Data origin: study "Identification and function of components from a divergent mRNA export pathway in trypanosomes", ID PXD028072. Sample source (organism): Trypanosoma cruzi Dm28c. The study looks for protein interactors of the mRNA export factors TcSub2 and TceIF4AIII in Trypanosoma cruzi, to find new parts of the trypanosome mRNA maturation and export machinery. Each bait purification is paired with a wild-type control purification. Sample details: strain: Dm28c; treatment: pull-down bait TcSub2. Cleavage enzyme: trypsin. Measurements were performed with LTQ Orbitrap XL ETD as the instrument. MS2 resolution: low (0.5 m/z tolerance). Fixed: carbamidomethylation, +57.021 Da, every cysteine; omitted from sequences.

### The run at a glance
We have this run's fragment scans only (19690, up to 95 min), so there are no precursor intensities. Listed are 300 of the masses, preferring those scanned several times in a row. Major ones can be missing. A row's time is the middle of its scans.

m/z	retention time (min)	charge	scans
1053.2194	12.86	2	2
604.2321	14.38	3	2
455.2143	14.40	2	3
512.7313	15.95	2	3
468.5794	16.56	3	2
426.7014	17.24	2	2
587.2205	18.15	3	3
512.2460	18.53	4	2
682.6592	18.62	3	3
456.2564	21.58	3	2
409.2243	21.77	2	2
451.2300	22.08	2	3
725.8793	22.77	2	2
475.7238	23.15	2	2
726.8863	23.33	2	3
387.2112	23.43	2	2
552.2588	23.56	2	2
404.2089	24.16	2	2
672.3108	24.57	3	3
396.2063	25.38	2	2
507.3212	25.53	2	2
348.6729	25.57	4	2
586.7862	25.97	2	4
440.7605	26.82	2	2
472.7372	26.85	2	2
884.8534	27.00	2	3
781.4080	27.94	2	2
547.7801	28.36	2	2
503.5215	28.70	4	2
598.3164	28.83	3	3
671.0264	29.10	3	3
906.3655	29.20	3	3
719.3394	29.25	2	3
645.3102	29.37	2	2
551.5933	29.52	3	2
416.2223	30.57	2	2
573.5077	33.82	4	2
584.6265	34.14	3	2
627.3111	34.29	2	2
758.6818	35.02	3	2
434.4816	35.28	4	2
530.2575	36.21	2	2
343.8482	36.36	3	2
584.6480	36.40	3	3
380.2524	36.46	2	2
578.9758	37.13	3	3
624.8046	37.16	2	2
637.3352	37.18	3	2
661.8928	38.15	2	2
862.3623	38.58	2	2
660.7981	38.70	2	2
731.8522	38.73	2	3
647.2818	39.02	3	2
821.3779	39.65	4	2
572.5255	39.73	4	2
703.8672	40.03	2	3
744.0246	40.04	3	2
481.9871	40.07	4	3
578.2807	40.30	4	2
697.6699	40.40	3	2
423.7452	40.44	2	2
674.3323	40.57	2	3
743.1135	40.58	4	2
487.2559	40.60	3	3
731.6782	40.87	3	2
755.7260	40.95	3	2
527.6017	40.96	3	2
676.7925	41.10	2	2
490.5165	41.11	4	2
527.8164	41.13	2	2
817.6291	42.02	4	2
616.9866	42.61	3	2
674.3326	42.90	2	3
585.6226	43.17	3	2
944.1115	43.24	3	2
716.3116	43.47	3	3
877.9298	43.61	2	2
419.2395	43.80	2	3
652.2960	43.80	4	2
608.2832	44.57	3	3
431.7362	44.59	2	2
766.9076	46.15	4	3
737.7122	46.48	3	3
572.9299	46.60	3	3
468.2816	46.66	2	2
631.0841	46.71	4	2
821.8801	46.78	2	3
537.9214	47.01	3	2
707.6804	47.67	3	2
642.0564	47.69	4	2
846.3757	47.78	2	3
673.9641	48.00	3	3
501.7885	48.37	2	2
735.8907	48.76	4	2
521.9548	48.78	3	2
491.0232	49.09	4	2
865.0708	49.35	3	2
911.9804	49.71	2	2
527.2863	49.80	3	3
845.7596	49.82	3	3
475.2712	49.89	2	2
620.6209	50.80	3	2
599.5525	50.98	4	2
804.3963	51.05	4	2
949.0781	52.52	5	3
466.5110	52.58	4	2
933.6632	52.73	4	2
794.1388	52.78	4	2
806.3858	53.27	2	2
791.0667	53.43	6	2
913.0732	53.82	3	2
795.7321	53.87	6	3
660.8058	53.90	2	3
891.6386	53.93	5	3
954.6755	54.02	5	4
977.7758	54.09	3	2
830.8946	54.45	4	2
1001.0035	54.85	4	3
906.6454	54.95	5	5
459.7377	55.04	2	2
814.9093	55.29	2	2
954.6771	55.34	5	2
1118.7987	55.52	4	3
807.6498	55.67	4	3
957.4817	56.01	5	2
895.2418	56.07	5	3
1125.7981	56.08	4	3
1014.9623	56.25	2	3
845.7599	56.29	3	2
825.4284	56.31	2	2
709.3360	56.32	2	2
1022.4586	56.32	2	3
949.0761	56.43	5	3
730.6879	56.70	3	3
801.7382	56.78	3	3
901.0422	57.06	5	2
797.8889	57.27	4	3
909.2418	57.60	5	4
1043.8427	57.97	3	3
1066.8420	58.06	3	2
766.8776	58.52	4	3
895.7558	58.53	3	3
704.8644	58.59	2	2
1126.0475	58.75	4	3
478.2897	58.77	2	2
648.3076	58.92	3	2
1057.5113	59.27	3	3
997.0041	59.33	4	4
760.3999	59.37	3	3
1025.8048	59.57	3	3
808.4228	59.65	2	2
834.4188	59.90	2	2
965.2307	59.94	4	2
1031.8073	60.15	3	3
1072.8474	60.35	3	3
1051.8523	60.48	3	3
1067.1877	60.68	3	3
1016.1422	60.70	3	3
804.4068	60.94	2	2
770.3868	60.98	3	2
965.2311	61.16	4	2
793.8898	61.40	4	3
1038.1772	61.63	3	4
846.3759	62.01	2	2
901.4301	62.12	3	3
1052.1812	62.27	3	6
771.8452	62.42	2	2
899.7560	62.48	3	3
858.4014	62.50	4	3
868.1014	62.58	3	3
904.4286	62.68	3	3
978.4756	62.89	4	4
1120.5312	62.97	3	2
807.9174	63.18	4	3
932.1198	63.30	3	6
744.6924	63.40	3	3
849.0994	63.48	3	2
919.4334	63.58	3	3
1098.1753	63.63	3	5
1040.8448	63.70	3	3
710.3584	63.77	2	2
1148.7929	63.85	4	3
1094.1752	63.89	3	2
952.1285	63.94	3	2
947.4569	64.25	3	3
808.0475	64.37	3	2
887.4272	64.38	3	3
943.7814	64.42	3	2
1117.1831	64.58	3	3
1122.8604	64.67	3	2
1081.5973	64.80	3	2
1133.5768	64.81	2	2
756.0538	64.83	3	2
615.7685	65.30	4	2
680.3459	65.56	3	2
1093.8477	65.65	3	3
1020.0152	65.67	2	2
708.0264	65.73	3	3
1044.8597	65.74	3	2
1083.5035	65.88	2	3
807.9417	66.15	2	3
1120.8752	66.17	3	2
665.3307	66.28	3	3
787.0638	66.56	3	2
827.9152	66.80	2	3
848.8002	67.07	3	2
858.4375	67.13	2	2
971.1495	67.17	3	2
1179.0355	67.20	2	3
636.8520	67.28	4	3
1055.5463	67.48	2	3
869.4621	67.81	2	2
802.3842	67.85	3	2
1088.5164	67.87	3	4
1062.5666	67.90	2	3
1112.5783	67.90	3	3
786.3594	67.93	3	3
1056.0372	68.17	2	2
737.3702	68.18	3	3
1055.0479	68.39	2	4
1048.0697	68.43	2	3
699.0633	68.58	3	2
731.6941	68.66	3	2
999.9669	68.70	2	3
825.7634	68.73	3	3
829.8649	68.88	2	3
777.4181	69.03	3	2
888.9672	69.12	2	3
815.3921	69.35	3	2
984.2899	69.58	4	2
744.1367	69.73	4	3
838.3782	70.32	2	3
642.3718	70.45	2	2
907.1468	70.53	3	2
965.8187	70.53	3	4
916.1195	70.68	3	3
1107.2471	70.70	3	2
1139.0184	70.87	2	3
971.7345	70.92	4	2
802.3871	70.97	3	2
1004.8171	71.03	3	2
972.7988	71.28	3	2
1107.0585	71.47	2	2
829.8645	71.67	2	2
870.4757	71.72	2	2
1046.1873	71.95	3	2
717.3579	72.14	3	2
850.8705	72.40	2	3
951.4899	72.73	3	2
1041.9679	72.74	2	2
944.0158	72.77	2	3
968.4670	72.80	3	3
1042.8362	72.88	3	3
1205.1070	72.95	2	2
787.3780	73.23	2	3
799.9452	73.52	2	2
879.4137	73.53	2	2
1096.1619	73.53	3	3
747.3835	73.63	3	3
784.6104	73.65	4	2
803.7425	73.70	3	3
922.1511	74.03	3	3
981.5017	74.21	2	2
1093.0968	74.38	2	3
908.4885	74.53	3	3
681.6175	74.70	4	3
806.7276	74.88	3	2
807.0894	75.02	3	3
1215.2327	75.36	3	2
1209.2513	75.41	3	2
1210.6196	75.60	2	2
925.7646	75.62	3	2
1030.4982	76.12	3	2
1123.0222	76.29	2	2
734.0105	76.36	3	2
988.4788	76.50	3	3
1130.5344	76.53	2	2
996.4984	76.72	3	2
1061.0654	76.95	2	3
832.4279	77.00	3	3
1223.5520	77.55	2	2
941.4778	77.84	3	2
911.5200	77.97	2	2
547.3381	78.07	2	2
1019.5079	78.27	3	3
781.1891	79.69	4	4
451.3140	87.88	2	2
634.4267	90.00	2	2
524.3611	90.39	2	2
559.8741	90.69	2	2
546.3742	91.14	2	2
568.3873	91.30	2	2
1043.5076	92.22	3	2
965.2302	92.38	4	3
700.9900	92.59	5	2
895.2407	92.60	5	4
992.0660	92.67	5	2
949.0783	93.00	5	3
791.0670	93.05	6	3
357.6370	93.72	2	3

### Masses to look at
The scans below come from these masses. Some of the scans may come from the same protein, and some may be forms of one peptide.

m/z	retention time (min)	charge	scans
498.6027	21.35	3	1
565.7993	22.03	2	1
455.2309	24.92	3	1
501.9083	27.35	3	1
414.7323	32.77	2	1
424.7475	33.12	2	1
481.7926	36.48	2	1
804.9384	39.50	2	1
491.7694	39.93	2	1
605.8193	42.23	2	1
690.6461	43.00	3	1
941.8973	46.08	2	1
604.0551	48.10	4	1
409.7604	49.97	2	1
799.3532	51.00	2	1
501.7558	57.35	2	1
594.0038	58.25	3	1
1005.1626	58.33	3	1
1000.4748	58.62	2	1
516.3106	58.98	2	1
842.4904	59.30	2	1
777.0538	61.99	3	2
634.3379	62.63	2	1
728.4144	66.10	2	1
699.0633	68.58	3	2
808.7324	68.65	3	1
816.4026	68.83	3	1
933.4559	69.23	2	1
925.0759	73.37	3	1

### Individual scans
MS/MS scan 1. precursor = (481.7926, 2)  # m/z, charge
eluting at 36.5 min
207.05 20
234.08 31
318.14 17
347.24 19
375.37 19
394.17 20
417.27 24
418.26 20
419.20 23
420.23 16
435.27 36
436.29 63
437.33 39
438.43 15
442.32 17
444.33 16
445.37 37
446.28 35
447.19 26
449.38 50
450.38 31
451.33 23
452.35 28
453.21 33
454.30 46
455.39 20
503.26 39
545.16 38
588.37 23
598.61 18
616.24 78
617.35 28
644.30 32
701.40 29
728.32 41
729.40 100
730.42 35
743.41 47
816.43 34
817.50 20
Best match: RFAQLLSK
Confidence: firm, 98%
From: a variant or close relative of Sterol 14-alpha demethylase (CYP51, Q7Z1V1)
Annotated peaks:
- y2, 234.08
- y3, 347.24
- y5, 588.37
- b4, 503.26
- b5, 616.24
- b6, 729.40
- b7, 816.43
- y4-H2O, 442.32
- a6, 701.40
- b5 isotope, 617.35
- b6 isotope, 730.42
- b7 isotope, 817.50

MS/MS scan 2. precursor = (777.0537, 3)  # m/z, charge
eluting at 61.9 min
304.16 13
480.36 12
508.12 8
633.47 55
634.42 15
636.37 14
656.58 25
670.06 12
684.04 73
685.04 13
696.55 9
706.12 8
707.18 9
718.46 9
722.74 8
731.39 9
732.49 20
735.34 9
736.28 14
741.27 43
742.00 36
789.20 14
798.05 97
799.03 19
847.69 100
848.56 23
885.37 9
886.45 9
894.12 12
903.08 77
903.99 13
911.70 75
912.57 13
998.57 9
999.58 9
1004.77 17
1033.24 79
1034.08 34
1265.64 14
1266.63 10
Best match: YTGWQVIDTPGILDHSLEER
Confidence: firm, 99%
From: Nucleolar GTP-binding protein 1 (TCDM_01635, V5BYN7)
Annotated peaks:
- y2, 304.16
- y7, 885.37
- y8, 998.57
- y11, 1265.64
- y12²⁺, 684.04
- y13²⁺, 741.27
- y14²⁺, 798.05
- y15²⁺, 847.69
- y16²⁺, 911.70
- y18²⁺, 1033.24
- b4, 508.12
- b5, 636.37
- b6, 735.34
- y13-H2O²⁺, 732.49
- y14-H2O²⁺, 789.20
- b6-NH3, 718.46
- a4, 480.36
- y5 or y11²⁺, 633.47
- y17²⁺ or b18-H2O²⁺, 1004.77
- y11 isotope, 1266.63

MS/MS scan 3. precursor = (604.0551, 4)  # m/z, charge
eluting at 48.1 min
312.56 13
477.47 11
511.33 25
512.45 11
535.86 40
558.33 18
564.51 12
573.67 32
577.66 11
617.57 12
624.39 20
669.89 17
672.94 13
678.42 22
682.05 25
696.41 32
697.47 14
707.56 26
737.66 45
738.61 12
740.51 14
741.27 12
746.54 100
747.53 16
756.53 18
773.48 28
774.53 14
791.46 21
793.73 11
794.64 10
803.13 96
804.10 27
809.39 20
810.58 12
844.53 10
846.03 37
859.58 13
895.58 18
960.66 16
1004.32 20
Best match: GHVLSDSLIEEHDEEVLNHLK
Confidence: firm, 99%
From: Nucleosome assembly protein (TCDM_14158, V5BX23)
Annotated peaks:
- y4, 511.33
- y5, 624.39
- y10²⁺, 617.57
- y11²⁺, 682.05
- y12²⁺, 746.54
- y13²⁺, 803.13
- y13³⁺, 535.86
- y14²⁺, 859.58
- y14³⁺, 573.67
- y16²⁺, 960.66
- y17²⁺, 1004.32
- y17³⁺, 669.89
- y19³⁺, 740.51
- b7, 696.41
- b8, 809.39
- b15²⁺, 846.03
- b15³⁺, 564.51
- b16²⁺, 895.58
- b7-H2O, 678.42
- b8-H2O, 791.46
- y4 isotope, 512.45
- b7 isotope, 697.47
- b8 isotope, 810.58

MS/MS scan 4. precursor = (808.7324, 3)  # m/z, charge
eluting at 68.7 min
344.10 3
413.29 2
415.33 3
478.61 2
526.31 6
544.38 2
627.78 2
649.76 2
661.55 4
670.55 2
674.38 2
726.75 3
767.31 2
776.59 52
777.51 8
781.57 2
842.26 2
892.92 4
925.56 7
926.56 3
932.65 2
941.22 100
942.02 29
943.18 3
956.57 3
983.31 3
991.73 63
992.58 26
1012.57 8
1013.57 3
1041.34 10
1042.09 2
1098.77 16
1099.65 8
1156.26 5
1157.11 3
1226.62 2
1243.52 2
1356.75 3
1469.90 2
Best match: IDDVTPTNVQEVLQHYFYSR
Confidence: good, 90%
From: Putative mitochondrial processing peptidase, beta subunit (C4B63_3g1101, A0A2V2W2S1)
Annotated peaks:
- y11, 1469.90
- y15²⁺, 941.22
- y15³⁺, 627.78
- y16²⁺, 991.73
- y16³⁺, 661.55
- y17²⁺, 1041.34
- y18²⁺, 1098.77
- y19²⁺, 1156.26
- b3, 344.10
- b5, 544.38
- b5-H2O, 526.31

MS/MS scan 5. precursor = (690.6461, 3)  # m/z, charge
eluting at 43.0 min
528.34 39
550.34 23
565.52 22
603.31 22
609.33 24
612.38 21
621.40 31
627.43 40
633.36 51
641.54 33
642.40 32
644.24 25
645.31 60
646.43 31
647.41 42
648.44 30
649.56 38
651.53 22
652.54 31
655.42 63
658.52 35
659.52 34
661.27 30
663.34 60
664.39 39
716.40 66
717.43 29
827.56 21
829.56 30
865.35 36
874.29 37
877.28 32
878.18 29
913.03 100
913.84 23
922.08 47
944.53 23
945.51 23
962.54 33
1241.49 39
Best match: NMAVEHDDDVDISTPFHK
Confidence: good, 90%
From: Nucleosome assembly protein (TCDM_14158, V5BX23)
Annotated peaks:
- y4, 528.34
- y6, 716.40
- y7, 829.56
- y8, 944.53
- y15²⁺, 877.28
- y16²⁺, 913.03
- y16³⁺, 609.33
- b11, 1241.49
- b11²⁺, 621.40
- b17²⁺, 962.54
- y16-H2O³⁺ or y16-NH3³⁺, 603.31
- y5-NH3 or b11-H2O²⁺, 612.38
- y6 isotope, 717.43

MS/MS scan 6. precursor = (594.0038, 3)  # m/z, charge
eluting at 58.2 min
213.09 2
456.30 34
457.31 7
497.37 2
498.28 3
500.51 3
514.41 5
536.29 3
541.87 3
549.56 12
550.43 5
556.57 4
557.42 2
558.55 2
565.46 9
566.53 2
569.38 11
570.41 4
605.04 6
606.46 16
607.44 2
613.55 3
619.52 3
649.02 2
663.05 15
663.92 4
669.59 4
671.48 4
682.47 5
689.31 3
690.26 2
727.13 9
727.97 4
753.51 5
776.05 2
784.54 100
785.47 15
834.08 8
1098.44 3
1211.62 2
Best match: IVDDEGRLEAILPAIR
Confidence: firm, 99%
From: J domain-containing protein (TCDM_05536, V5BN17)
Annotated peaks:
- y4, 456.30
- y5, 569.38
- y6, 682.47
- y7, 753.51
- y9²⁺, 498.28
- y11²⁺, 605.04
- y12²⁺, 669.59
- y13²⁺, 727.13
- y14²⁺, 784.54
- y15²⁺, 834.08
- b2, 213.09
- b9²⁺, 514.41
- b10, 1098.44
- b10²⁺, 549.56
- b11, 1211.62
- b11²⁺, 606.46
- b12²⁺, 663.05
- y4 isotope, 457.31
- y5 isotope, 570.41

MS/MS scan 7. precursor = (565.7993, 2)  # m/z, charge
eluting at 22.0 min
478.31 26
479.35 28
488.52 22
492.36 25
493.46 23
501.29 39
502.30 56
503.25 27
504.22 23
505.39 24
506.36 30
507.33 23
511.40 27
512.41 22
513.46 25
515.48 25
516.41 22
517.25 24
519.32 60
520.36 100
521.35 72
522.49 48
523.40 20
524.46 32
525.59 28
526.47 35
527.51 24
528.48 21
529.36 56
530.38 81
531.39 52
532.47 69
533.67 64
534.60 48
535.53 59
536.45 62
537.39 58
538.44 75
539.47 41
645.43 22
Best match: AREEAQTIGR
Confidence: good, 90%
From: Uncharacterized protein (C4B63_46g53, A0A2V2V9K1)
Annotated peaks:
- y6, 645.43

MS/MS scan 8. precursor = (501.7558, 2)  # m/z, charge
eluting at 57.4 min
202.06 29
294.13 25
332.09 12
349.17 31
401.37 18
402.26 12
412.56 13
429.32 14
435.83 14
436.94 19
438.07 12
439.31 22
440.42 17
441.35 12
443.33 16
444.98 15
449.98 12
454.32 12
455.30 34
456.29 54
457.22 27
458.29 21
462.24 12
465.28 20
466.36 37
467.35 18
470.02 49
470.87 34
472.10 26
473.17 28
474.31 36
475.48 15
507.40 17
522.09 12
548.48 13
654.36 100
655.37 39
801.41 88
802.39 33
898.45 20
Best match: NSFFNVFK
Confidence: firm, 98%
From: Nucleosome assembly protein (TCDM_14158, V5BX23)
Annotated peaks:
- y2, 294.13
- y4, 507.40
- y5, 654.36
- y6, 801.41
- y6²⁺, 401.37
- y7²⁺, 444.98
- b2, 202.06
- b3, 349.17
- b3-NH3, 332.09
- y5 isotope, 655.37
- y6 isotope, 802.39

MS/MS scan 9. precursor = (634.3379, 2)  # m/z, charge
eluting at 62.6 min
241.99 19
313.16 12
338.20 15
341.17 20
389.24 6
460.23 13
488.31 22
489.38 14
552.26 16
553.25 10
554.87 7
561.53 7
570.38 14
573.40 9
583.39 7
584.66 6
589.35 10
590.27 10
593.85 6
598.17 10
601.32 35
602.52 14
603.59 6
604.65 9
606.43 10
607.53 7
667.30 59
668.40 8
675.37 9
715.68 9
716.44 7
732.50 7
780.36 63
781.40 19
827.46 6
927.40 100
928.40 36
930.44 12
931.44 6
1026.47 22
Best match: GALVFLDDVYR
Confidence: firm, 99%
From: threonine--tRNA ligase (TCDM_08438, V5ASA0)
Annotated peaks:
- y2, 338.20
- y4, 552.26
- y5, 667.30
- y6, 780.36
- y7, 927.40
- y8, 1026.47
- y9²⁺, 570.38
- b3, 241.99
- b4, 341.17
- b5, 488.31
- b6, 601.32
- b9, 930.44
- b6-H2O, 583.39
- a4, 313.16
- a5, 460.23
- y5 isotope, 668.40
- y6 isotope, 781.40
- y7 isotope, 928.40
- b9 isotope, 931.44

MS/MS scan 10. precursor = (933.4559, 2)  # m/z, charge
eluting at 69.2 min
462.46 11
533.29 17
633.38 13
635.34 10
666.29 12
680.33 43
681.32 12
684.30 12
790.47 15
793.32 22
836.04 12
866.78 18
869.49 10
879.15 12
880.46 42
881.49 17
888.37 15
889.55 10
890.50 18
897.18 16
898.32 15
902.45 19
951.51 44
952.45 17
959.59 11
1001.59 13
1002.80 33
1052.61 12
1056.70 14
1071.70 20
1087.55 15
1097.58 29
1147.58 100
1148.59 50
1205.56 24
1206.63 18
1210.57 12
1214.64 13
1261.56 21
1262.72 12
Best match: GEETSTNPVASIFAWTR
Confidence: firm, 99%
From: Isocitrate dehydrogenase [NADP] (C4B63_19g185, A0A2V2VIQ4)
Annotated peaks:
- y4, 533.29
- y5, 680.33
- y6, 793.32
- y7, 880.46
- y8, 951.51
- y10, 1147.58
- y11, 1261.56
- y5 isotope, 681.32
- y7 isotope, 881.49
- y8 isotope, 952.45
- y10 isotope, 1148.59
- y11 isotope, 1262.72

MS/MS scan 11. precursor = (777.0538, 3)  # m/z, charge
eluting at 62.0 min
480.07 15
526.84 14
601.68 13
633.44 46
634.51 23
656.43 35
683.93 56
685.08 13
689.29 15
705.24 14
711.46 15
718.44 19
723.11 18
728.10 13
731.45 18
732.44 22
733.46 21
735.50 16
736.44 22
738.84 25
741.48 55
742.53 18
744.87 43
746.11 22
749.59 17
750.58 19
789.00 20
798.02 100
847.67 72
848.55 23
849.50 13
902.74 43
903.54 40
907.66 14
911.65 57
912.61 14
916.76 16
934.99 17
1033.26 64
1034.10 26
Same precursor as scan 2 and at about the same time. Shared peaks include scan 2's b6, y12²⁺, y13²⁺, y14²⁺, y15²⁺, y16²⁺ and y18²⁺.
Best match: YTGWQVIDTPGILDHSLEER
Confidence: good, 90%
From: Nucleolar GTP-binding protein 1 (TCDM_01635, V5BYN7)
Annotated peaks:
- y12²⁺, 683.93
- y13²⁺, 741.48
- y14²⁺, 798.02
- y15²⁺, 847.67
- y16²⁺, 911.65
- y18²⁺, 1033.26
- y18³⁺, 689.29
- b6, 735.50
- b13²⁺, 723.11
- y5 or y11²⁺, 633.44

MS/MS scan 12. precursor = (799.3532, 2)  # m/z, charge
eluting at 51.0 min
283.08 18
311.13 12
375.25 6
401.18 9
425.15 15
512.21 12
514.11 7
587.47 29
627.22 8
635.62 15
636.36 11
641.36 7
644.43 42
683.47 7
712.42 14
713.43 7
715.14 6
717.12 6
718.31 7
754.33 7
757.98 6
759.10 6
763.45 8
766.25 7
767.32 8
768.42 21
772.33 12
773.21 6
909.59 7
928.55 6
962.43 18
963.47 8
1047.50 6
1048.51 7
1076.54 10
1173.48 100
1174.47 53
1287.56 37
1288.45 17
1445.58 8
Best match: YFNPNYSAEFMSK
Confidence: firm, 99%
From: Nucleosome assembly protein (TCDM_14158, V5BX23)
Annotated peaks:
- y4, 512.21
- y5, 641.36
- y6, 712.42
- y8, 962.43
- y9, 1076.54
- y10, 1173.48
- y10²⁺, 587.47
- y11, 1287.56
- y11²⁺, 644.43
- y12²⁺, 718.31
- b2, 311.13
- b3, 425.15
- b5, 636.36
- a2, 283.08
- y6 isotope, 713.43
- y8 isotope, 963.47
- y10 isotope, 1174.47
- y11 isotope, 1288.45

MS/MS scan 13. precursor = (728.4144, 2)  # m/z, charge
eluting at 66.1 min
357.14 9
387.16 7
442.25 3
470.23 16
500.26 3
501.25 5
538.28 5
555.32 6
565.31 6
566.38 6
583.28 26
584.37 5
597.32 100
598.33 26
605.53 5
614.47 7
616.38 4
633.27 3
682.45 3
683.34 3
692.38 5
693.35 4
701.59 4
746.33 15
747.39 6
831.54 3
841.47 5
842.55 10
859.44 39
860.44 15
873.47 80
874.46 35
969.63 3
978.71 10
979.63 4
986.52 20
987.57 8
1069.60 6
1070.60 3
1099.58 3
Best match: LDQLIYIPLPDR
Confidence: firm, 99%
From: Putative AAA ATPase (C4B63_192g3, A0A2V2ULM3)
Annotated peaks:
- y3, 387.16
- y4, 500.26
- y5, 597.32
- y7, 873.47
- y8, 986.52
- y9, 1099.58
- y10²⁺, 614.47
- b3, 357.14
- b4, 470.23
- b5, 583.28
- b6, 746.33
- b7, 859.44
- b9, 1069.60
- y6-H2O, 692.38
- b5-H2O, 565.31
- b7-H2O, 841.47
- b7-NH3, 842.55
- a4, 442.25
- a5, 555.32
- a7, 831.54
- b5 isotope, 584.37
- y5 isotope, 598.33
- b6 isotope, 747.39
- b7 isotope, 860.44
- y7 isotope, 874.46
- y8 isotope, 987.57
- b9 isotope, 1070.60

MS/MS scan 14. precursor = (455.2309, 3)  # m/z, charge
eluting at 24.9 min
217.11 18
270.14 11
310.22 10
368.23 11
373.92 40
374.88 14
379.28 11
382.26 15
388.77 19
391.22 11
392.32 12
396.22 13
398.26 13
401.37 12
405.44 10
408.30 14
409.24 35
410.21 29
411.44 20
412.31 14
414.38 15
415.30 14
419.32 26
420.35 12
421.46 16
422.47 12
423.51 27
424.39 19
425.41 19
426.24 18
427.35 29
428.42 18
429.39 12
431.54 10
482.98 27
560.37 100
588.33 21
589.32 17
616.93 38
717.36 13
Best match: MLHQHELEQAK
Confidence: firm, 99%
From: Putative mitochondrial processing peptidase, beta subunit (C4B63_3g1101, A0A2V2W2S1)
Annotated peaks:
- y5, 588.33
- y6, 717.36
- y9²⁺, 560.37
- y9³⁺, 373.92
- y10²⁺, 616.93
- b3, 382.26
- b6²⁺, 388.77
- a2, 217.11

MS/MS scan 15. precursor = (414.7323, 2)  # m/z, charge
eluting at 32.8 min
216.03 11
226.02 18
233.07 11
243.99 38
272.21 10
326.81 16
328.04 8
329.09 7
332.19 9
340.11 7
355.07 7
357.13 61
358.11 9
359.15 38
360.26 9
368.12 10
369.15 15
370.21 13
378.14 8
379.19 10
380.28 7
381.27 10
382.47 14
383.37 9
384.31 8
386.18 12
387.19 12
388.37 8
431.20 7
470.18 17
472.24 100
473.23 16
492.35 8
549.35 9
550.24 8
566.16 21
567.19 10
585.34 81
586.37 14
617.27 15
Best match: NEILSPR
Confidence: firm, 98%
From: Sterol 14-alpha demethylase (CYP51, Q7Z1V1)
Annotated peaks:
- y2, 272.21
- y3, 359.15
- y4, 472.24
- y5, 585.34
- b2, 243.99
- b3, 357.13
- b4, 470.18
- b2-H2O, 226.02
- b3-NH3, 340.11
- a2, 216.03
- b3 isotope, 358.11
- y3 isotope, 360.26
- y4 isotope, 473.23
- y5 isotope, 586.37

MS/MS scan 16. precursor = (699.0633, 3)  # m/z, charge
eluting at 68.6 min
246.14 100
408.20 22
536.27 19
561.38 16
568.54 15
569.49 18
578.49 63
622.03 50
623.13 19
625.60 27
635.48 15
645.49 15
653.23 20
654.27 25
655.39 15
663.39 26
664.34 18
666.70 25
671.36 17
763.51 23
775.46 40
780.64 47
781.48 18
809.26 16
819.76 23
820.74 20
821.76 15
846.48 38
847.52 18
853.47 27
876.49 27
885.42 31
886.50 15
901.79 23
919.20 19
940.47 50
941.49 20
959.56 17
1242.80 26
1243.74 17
Best match: PPVYPVTVPFLGHIVQFGK
Confidence: good, 90%
From: Sterol 14-alpha demethylase (CYP51, Q7Z1V1)
Annotated peaks:
- y5, 578.49
- y8, 885.42
- y11, 1242.80
- y11²⁺, 622.03
- y12²⁺, 671.36
- y16²⁺, 901.79
- b6, 653.23
- b8, 853.47
- b15²⁺, 809.26
- y5-NH3, 561.38
- b5-H2O, 536.27
- b6-H2O, 635.48
- y8 isotope, 886.50
- y11 isotope, 1243.74

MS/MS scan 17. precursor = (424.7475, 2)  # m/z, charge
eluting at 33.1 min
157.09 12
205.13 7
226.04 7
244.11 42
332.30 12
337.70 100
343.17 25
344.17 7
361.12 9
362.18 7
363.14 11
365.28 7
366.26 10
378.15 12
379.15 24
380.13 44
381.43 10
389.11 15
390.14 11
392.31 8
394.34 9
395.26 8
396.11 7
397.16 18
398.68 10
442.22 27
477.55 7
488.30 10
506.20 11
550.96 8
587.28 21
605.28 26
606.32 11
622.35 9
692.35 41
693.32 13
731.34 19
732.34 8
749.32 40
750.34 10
Best match: VGSYVVPK
Confidence: firm, 99%
From: Sterol 14-alpha demethylase (CYP51, Q7Z1V1)
Annotated peaks:
- y3, 343.17
- y4, 442.22
- y6, 692.35
- y7, 749.32
- b2, 157.09
- b5, 506.20
- y6-H2O²⁺, 337.70
- y7-H2O, 731.34
- b3-H2O, 226.04
- b4-H2O, 389.11
- b5-H2O, 488.30
- b6-H2O, 587.28
- a4, 379.15
- y2 or b3, 244.11
- y5 or b6, 605.28
- y6 isotope, 693.32
- y7 isotope, 750.34

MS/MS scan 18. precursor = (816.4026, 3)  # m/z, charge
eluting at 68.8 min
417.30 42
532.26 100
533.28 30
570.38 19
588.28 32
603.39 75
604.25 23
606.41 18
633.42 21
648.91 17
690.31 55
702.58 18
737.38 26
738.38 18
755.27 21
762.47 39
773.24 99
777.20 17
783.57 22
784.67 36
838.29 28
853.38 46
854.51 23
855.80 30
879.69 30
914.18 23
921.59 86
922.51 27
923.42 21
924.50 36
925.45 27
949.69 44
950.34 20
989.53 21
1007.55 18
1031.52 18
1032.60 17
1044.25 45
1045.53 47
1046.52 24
Best match: EVYTIMTPVFGEGVAYSAPYPR
Confidence: good, 90%
From: a variant or close relative of Sterol 14-alpha demethylase (CYP51, Q7Z1V1)
Annotated peaks:
- y4, 532.26
- y5, 603.39
- y6, 690.31
- y7, 853.38
- y8, 924.50
- y16²⁺, 855.80
- y17²⁺, 921.59
- b5, 606.41
- b6, 737.38
- b7, 838.29
- b14²⁺, 762.47
- b16²⁺, 879.69
- b5-H2O, 588.28
- b18-H2O²⁺, 949.69
- y4 isotope, 533.28
- y5 isotope, 604.25
- y7 isotope, 854.51

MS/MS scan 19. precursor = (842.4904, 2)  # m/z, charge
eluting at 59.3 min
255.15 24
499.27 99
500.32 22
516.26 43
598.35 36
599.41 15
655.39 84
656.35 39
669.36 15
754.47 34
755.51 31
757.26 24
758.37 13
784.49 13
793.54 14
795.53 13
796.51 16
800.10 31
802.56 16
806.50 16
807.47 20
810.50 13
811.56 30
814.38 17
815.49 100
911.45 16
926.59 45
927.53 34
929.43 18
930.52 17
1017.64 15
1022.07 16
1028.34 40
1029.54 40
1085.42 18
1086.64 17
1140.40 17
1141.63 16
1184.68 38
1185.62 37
Best match: LVQMADVTAVGVPAALK picked at isotope +1
Confidence: fair, 75%
From: J domain-containing protein (TCDM_05536, V5BN17), if the peptide is right
Annotated peaks:
- y5, 499.27
- y6, 598.35
- y7, 655.39
- y8, 754.47
- y10, 926.59
- y12, 1140.40
- b7, 757.26
- b9, 929.43
- b10, 1028.34
- b11, 1085.42
- b12, 1184.68
- y9-H2O, 807.47
- b9-H2O, 911.45
- y5 isotope, 500.32
- y6 isotope, 599.41
- y7 isotope, 656.35
- b7 isotope, 758.37
- y10 isotope, 927.53

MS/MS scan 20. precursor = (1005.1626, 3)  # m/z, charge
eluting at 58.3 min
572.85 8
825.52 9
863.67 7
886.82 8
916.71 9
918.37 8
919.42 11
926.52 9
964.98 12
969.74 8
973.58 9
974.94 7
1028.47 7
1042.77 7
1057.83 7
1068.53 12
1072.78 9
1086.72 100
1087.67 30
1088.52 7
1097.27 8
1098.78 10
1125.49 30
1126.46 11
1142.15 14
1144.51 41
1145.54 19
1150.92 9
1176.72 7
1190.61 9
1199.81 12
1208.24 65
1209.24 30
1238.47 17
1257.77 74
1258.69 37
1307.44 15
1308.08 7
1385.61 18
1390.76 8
Best match: ATDLVVNEPGTFEIHFVPECGGAAQVQK
Confidence: good, 90%
From: Isocitrate dehydrogenase [NADP] (C4B63_19g185, A0A2V2VIQ4)
Annotated peaks:
- y9, 918.37
- y11, 1144.51
- y11²⁺, 572.85
- y13, 1390.76
- y20²⁺, 1086.72
- y21²⁺, 1150.92
- y22²⁺, 1208.24
- y23²⁺, 1257.77
- y24²⁺, 1307.44
- y21-H2O²⁺, 1142.15
- b8-NH3, 825.52
- b17-H2O²⁺, 926.52
- b18-H2O²⁺, 974.94
- b22-H2O²⁺, 1176.72
- y11 isotope, 1145.54

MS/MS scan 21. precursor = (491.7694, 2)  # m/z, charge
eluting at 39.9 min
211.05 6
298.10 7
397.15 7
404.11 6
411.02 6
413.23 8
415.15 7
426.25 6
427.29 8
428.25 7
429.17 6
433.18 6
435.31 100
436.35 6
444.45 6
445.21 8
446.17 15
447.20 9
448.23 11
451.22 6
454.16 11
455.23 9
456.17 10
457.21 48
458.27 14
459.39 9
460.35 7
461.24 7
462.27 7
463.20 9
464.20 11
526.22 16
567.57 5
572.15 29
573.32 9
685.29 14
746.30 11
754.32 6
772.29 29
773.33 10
Best match: LPSIDPNAR
Confidence: firm, 99%
From: Nucleolar GTP-binding protein 1 (TCDM_01635, V5BYN7)
Annotated peaks:
- y4, 457.21
- y5, 572.15
- y6, 685.29
- y7, 772.29
- y8²⁺, 435.31
- b2, 211.05
- b3, 298.10
- b5, 526.22
- y7-H2O, 754.32
- y4 isotope, 458.27
- y5 isotope, 573.32
- y7 isotope, 773.33

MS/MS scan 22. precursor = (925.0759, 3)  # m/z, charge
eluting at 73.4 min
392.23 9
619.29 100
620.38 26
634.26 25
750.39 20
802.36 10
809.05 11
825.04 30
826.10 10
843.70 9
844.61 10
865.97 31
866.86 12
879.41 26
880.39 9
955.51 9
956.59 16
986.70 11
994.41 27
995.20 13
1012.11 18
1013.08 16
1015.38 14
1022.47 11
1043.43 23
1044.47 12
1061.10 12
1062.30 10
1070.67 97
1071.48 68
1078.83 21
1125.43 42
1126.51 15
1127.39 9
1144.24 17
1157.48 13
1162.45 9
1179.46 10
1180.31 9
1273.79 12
Best match: EIDEFPAQLNYDNVMDEMPFAER
Confidence: good, 90%
From: Sterol 14-alpha demethylase (CYP51, Q7Z1V1)
Annotated peaks:
- y5, 619.29
- y6, 750.39
- y7, 879.41
- y8, 994.41
- y9, 1125.43
- y13²⁺, 809.05
- y14²⁺, 865.97
- y16²⁺, 986.70
- y18²⁺, 1070.67
- y19²⁺, 1144.24
- b5, 634.26
- b7, 802.36
- b9, 1043.43
- b10, 1157.48
- b14²⁺, 825.04
- y5 isotope, 620.38
- y7 isotope, 880.39
- b9 isotope, 1044.47

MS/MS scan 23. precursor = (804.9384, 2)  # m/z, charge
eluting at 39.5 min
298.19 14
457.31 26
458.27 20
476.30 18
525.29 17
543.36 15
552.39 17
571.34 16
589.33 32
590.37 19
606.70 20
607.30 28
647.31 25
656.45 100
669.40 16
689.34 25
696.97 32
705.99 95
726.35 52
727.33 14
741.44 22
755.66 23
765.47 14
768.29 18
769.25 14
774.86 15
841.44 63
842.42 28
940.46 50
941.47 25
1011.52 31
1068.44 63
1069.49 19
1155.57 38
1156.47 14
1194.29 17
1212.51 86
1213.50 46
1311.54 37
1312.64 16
Best match: VVVVGSGAVDHTALER
Confidence: firm, 99%
From: Putative mitochondrial processing peptidase, beta subunit (C4B63_3g1101, A0A2V2W2S1)
Annotated peaks:
- y5, 589.33
- y6, 726.35
- y7, 841.44
- y8, 940.46
- y9, 1011.52
- y10, 1068.44
- y11, 1155.57
- y12, 1212.51
- y12²⁺, 607.30
- y13, 1311.54
- y13²⁺, 656.45
- y14²⁺, 705.99
- y15²⁺, 755.66
- b3, 298.19
- b8, 669.40
- b9, 768.29
- y5-H2O, 571.34
- y13-H2O²⁺, 647.31
- y14-H2O²⁺, 696.97
- y6 isotope, 727.33
- y7 isotope, 842.42
- y8 isotope, 941.47
- y10 isotope, 1069.49
- y11 isotope, 1156.47
- y12 isotope, 1213.50
- y13 isotope, 1312.64

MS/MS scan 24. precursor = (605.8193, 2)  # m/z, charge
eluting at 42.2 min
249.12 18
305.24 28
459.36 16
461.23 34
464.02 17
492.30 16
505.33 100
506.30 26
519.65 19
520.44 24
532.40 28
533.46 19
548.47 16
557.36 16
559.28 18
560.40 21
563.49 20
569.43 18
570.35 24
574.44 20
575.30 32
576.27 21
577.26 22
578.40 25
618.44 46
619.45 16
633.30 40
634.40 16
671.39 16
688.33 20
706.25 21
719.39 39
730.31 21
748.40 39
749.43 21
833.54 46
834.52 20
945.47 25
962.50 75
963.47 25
Best match: FTENTISITGK
Confidence: firm, 99%
From: CS domain-containing protein (TCDM_00022, V5BCP6)
Annotated peaks:
- y3, 305.24
- y5, 505.33
- y6, 618.44
- y7, 719.39
- y8, 833.54
- y9, 962.50
- y10²⁺, 532.40
- b2, 249.12
- b4, 492.30
- b6, 706.25
- b5-H2O, 575.30
- b6-H2O, 688.33
- y5 isotope, 506.30
- y6 isotope, 619.45
- y8 isotope, 834.52
- y9 isotope, 963.47

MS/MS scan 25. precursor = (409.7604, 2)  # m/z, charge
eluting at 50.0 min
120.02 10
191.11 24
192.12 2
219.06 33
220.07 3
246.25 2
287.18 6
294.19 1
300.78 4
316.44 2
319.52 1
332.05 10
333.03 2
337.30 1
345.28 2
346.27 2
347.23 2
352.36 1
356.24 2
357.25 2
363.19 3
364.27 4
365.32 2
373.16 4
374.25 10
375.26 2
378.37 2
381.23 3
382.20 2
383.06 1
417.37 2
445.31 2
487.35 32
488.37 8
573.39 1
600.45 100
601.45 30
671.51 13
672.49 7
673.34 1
Best match: FALLQVK
Confidence: firm, 99%
From: Sterol 14-alpha demethylase (CYP51, Q7Z1V1)
Annotated peaks:
- y2, 246.25
- y3, 374.25
- y4, 487.35
- y5, 600.45
- y5²⁺, 300.78
- y6, 671.51
- b2, 219.06
- b3, 332.05
- b4, 445.31
- b5, 573.39
- y3-H2O, 356.24
- y3-NH3, 357.25
- a2, 191.11
- y3 isotope, 375.26
- y4 isotope, 488.37
- y5 isotope, 601.45

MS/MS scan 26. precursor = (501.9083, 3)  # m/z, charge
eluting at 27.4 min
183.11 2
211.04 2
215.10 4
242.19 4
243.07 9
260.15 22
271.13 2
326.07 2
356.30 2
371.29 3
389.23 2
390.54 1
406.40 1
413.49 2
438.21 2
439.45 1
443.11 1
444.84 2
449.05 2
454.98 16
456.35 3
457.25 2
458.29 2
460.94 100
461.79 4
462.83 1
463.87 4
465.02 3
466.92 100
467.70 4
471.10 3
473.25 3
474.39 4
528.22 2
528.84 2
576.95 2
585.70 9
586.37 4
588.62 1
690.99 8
Best match: none found

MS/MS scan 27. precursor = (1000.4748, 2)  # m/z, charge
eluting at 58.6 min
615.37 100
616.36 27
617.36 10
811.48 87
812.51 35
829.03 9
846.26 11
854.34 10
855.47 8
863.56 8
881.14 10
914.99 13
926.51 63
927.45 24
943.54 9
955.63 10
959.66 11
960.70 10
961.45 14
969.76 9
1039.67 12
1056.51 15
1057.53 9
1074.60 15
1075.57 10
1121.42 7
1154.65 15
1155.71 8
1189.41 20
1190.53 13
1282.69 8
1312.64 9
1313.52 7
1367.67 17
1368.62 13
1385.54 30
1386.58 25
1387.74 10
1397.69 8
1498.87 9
Best match: DGTLDTDQDIDPVPEITR
Confidence: firm, 99%
From: Putative AAA ATPase (C4B63_192g3, A0A2V2ULM3)
Annotated peaks:
- y5, 615.37
- y7, 811.48
- y8, 926.51
- y9, 1039.67
- y10, 1154.65
- y11, 1282.69
- y12, 1397.69
- y13, 1498.87
- b8, 846.26
- b9, 961.45
- b10, 1074.60
- b11, 1189.41
- b13, 1385.54
- b10-H2O, 1056.51
- b13-H2O, 1367.67
- y5 isotope, 616.36
- y7 isotope, 812.51
- y8 isotope, 927.45
- b10-H2O isotope, 1057.53
- b10 isotope, 1075.57
- y10 isotope, 1155.71
- b11 isotope, 1190.53
- b13 isotope, 1386.58

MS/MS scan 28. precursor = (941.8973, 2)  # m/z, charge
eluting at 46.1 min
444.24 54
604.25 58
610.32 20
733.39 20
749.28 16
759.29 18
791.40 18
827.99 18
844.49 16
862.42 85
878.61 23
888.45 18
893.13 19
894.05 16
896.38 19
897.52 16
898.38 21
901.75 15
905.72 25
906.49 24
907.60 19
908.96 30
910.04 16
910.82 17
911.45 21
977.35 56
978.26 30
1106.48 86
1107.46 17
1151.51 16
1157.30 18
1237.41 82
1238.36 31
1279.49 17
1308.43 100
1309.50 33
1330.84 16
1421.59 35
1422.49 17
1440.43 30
Best match: STICIAMEDEECPEAK
Confidence: firm, 99%
From: Putative AAA ATPase (C4B63_192g3, A0A2V2ULM3)
Annotated peaks:
- y4, 444.24
- y5, 604.25
- y6, 733.39
- y7, 862.42
- y8, 977.35
- y9, 1106.48
- y10, 1237.41
- y11, 1308.43
- y12, 1421.59
- y13²⁺, 791.40
- y15²⁺, 898.38
- b11, 1279.49
- y7-H2O, 844.49
- y10-H2O²⁺, 610.32
- b7-H2O, 759.29
- b8-H2O, 888.45
- a7, 749.28
- y8 isotope, 978.26
- y9 isotope, 1107.46
- y10 isotope, 1238.36
- y11 isotope, 1309.50
- y12 isotope, 1422.49

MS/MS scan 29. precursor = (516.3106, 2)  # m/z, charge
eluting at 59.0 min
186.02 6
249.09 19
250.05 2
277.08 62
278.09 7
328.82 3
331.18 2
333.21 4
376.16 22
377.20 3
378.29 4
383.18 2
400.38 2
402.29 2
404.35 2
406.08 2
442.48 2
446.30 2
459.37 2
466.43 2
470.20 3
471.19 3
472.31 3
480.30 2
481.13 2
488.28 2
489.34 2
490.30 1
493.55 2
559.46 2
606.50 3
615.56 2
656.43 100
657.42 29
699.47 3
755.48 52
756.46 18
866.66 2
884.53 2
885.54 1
Best match: FEVPLISVK
Confidence: firm, 99%
From: Uncharacterized protein (C4B63_46g53, A0A2V2V9K1)
Annotated peaks:
- y3, 333.21
- y4, 446.30
- y6, 656.43
- y6²⁺, 328.82
- y7, 755.48
- y7²⁺, 378.29
- y8, 884.53
- b2, 277.08
- b3, 376.16
- b6, 699.47
- a2, 249.09
- b3 isotope, 377.20
- y6 isotope, 657.42
- y7 isotope, 756.46

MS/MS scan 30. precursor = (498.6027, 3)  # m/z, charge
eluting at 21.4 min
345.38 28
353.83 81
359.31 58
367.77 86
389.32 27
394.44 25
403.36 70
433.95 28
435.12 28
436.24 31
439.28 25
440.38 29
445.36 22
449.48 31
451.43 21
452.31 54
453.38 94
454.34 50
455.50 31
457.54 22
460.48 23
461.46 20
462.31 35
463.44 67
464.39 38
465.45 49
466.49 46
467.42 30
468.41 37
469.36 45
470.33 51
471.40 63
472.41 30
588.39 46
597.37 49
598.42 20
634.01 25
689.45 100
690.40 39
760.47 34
Best match: ARPASNHATTQALR
Confidence: good, 90%
From: Putative mitochondrial processing peptidase, beta subunit (C4B63_3g1101, A0A2V2W2S1)
Annotated peaks:
- y3, 359.31
- y5, 588.39
- y6, 689.45
- y6²⁺, 345.38
- y7, 760.47
- y8²⁺, 449.48
- y12²⁺, 634.01
- b6, 597.37
- b7²⁺, 367.77
- b8²⁺, 403.36
- y4-H2O, 469.36
- b8-H2O²⁺, 394.44
- b6 isotope, 598.42
- y6 isotope, 690.40

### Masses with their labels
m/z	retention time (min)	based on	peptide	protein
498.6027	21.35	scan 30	ARPASNHATTQALR	Putative mitochondrial processing peptidase, beta subunit (A0A2V2W2S1)
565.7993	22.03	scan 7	AREEAQTIGR	Uncharacterized protein (A0A2V2V9K1)
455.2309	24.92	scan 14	MLHQHELEQAK	Putative mitochondrial processing peptidase, beta subunit (A0A2V2W2S1)
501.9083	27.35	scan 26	unassigned	-
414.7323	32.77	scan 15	NEILSPR	CYP51
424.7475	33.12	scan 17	VGSYVVPK	CYP51
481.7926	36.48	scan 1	RFAQLLSK	a variant or close relative of CYP51
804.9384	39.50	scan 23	VVVVGSGAVDHTALER	Putative mitochondrial processing peptidase, beta subunit (A0A2V2W2S1)
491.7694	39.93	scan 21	LPSIDPNAR	Nucleolar GTP-binding protein 1 (V5BYN7)
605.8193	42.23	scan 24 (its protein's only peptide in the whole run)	FTENTISITGK	CS domain-containing protein (V5BCP6) (rests on one peptide)
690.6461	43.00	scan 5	NMAVEHDDDVDISTPFHK	Nucleosome assembly protein (V5BX23)
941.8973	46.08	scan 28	STICIAMEDEECPEAK	Putative AAA ATPase (A0A2V2ULM3)
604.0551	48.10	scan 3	GHVLSDSLIEEHDEEVLNHLK	Nucleosome assembly protein (V5BX23)
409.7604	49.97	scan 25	FALLQVK	CYP51
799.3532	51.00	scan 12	YFNPNYSAEFMSK	Nucleosome assembly protein (V5BX23)
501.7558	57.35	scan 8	NSFFNVFK	Nucleosome assembly protein (V5BX23)
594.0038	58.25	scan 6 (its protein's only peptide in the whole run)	IVDDEGRLEAILPAIR	J domain-containing protein (V5BN17) (rests on one peptide)
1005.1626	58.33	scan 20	ATDLVVNEPGTFEIHFVPECGGAAQVQK	Isocitrate dehydrogenase [NADP] (A0A2V2VIQ4)
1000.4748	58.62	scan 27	DGTLDTDQDIDPVPEITR	Putative AAA ATPase (A0A2V2ULM3)
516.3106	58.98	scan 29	FEVPLISVK	Uncharacterized protein (A0A2V2V9K1)
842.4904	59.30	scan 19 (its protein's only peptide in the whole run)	LVQMADVTAVGVPAALK picked at isotope +1 (uncertain)	J domain-containing protein (V5BN17), if the peptide is right (rests on one peptide)
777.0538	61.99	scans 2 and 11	YTGWQVIDTPGILDHSLEER	Nucleolar GTP-binding protein 1 (V5BYN7)
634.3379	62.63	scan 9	GALVFLDDVYR	threonine--tRNA ligase (V5ASA0)
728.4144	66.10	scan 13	LDQLIYIPLPDR	Putative AAA ATPase (A0A2V2ULM3)
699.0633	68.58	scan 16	PPVYPVTVPFLGHIVQFGK	CYP51
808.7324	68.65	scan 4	IDDVTPTNVQEVLQHYFYSR	Putative mitochondrial processing peptidase, beta subunit (A0A2V2W2S1)
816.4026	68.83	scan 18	EVYTIMTPVFGEGVAYSAPYPR	a variant or close relative of CYP51
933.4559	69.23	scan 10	GEETSTNPVASIFAWTR	Isocitrate dehydrogenase [NADP] (A0A2V2VIQ4)
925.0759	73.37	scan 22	EIDEFPAQLNYDNVMDEMPFAER	CYP51

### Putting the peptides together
- Scans 1, 15, 16, 17, 18, 22 and 25: 7 peptides of Sterol 14-alpha demethylase (CYP51, Q7Z1V1) or of its close relatives.
- Scans 2, 11 and 21: 2 peptides of Nucleolar GTP-binding protein 1 (TCDM_01635, V5BYN7). These scans cover residues 162-170 and 215-234 of its 654 residues.
- Scans 3, 5, 8 and 12: 4 peptides of Nucleosome assembly protein (TCDM_14158, V5BX23). These scans cover residues 6-36, 137-157 and 241-248 of its 357 residues.
- Scans 4, 14, 23 and 30: 4 peptides of Putative mitochondrial processing peptidase, beta subunit (C4B63_3g1101, A0A2V2W2S1). These scans cover residues 12-25, 218-233, 391-401 and 442-461 of its 489 residues.
- Scans 7 and 29: 2 peptides of Uncharacterized protein (C4B63_46g53, A0A2V2V9K1). These scans cover residues 18-26 and 467-476 of its 808 residues.
- Scans 10 and 20: 2 peptides of Isocitrate dehydrogenase [NADP] (C4B63_19g185, A0A2V2VIQ4). These scans cover residues 142-169 and 322-338 of its 414 residues.
- Scans 13, 27 and 28: 3 peptides of Putative AAA ATPase (C4B63_192g3, A0A2V2ULM3). These scans cover residues 55-70, 625-636 and 701-718 of its 778 residues.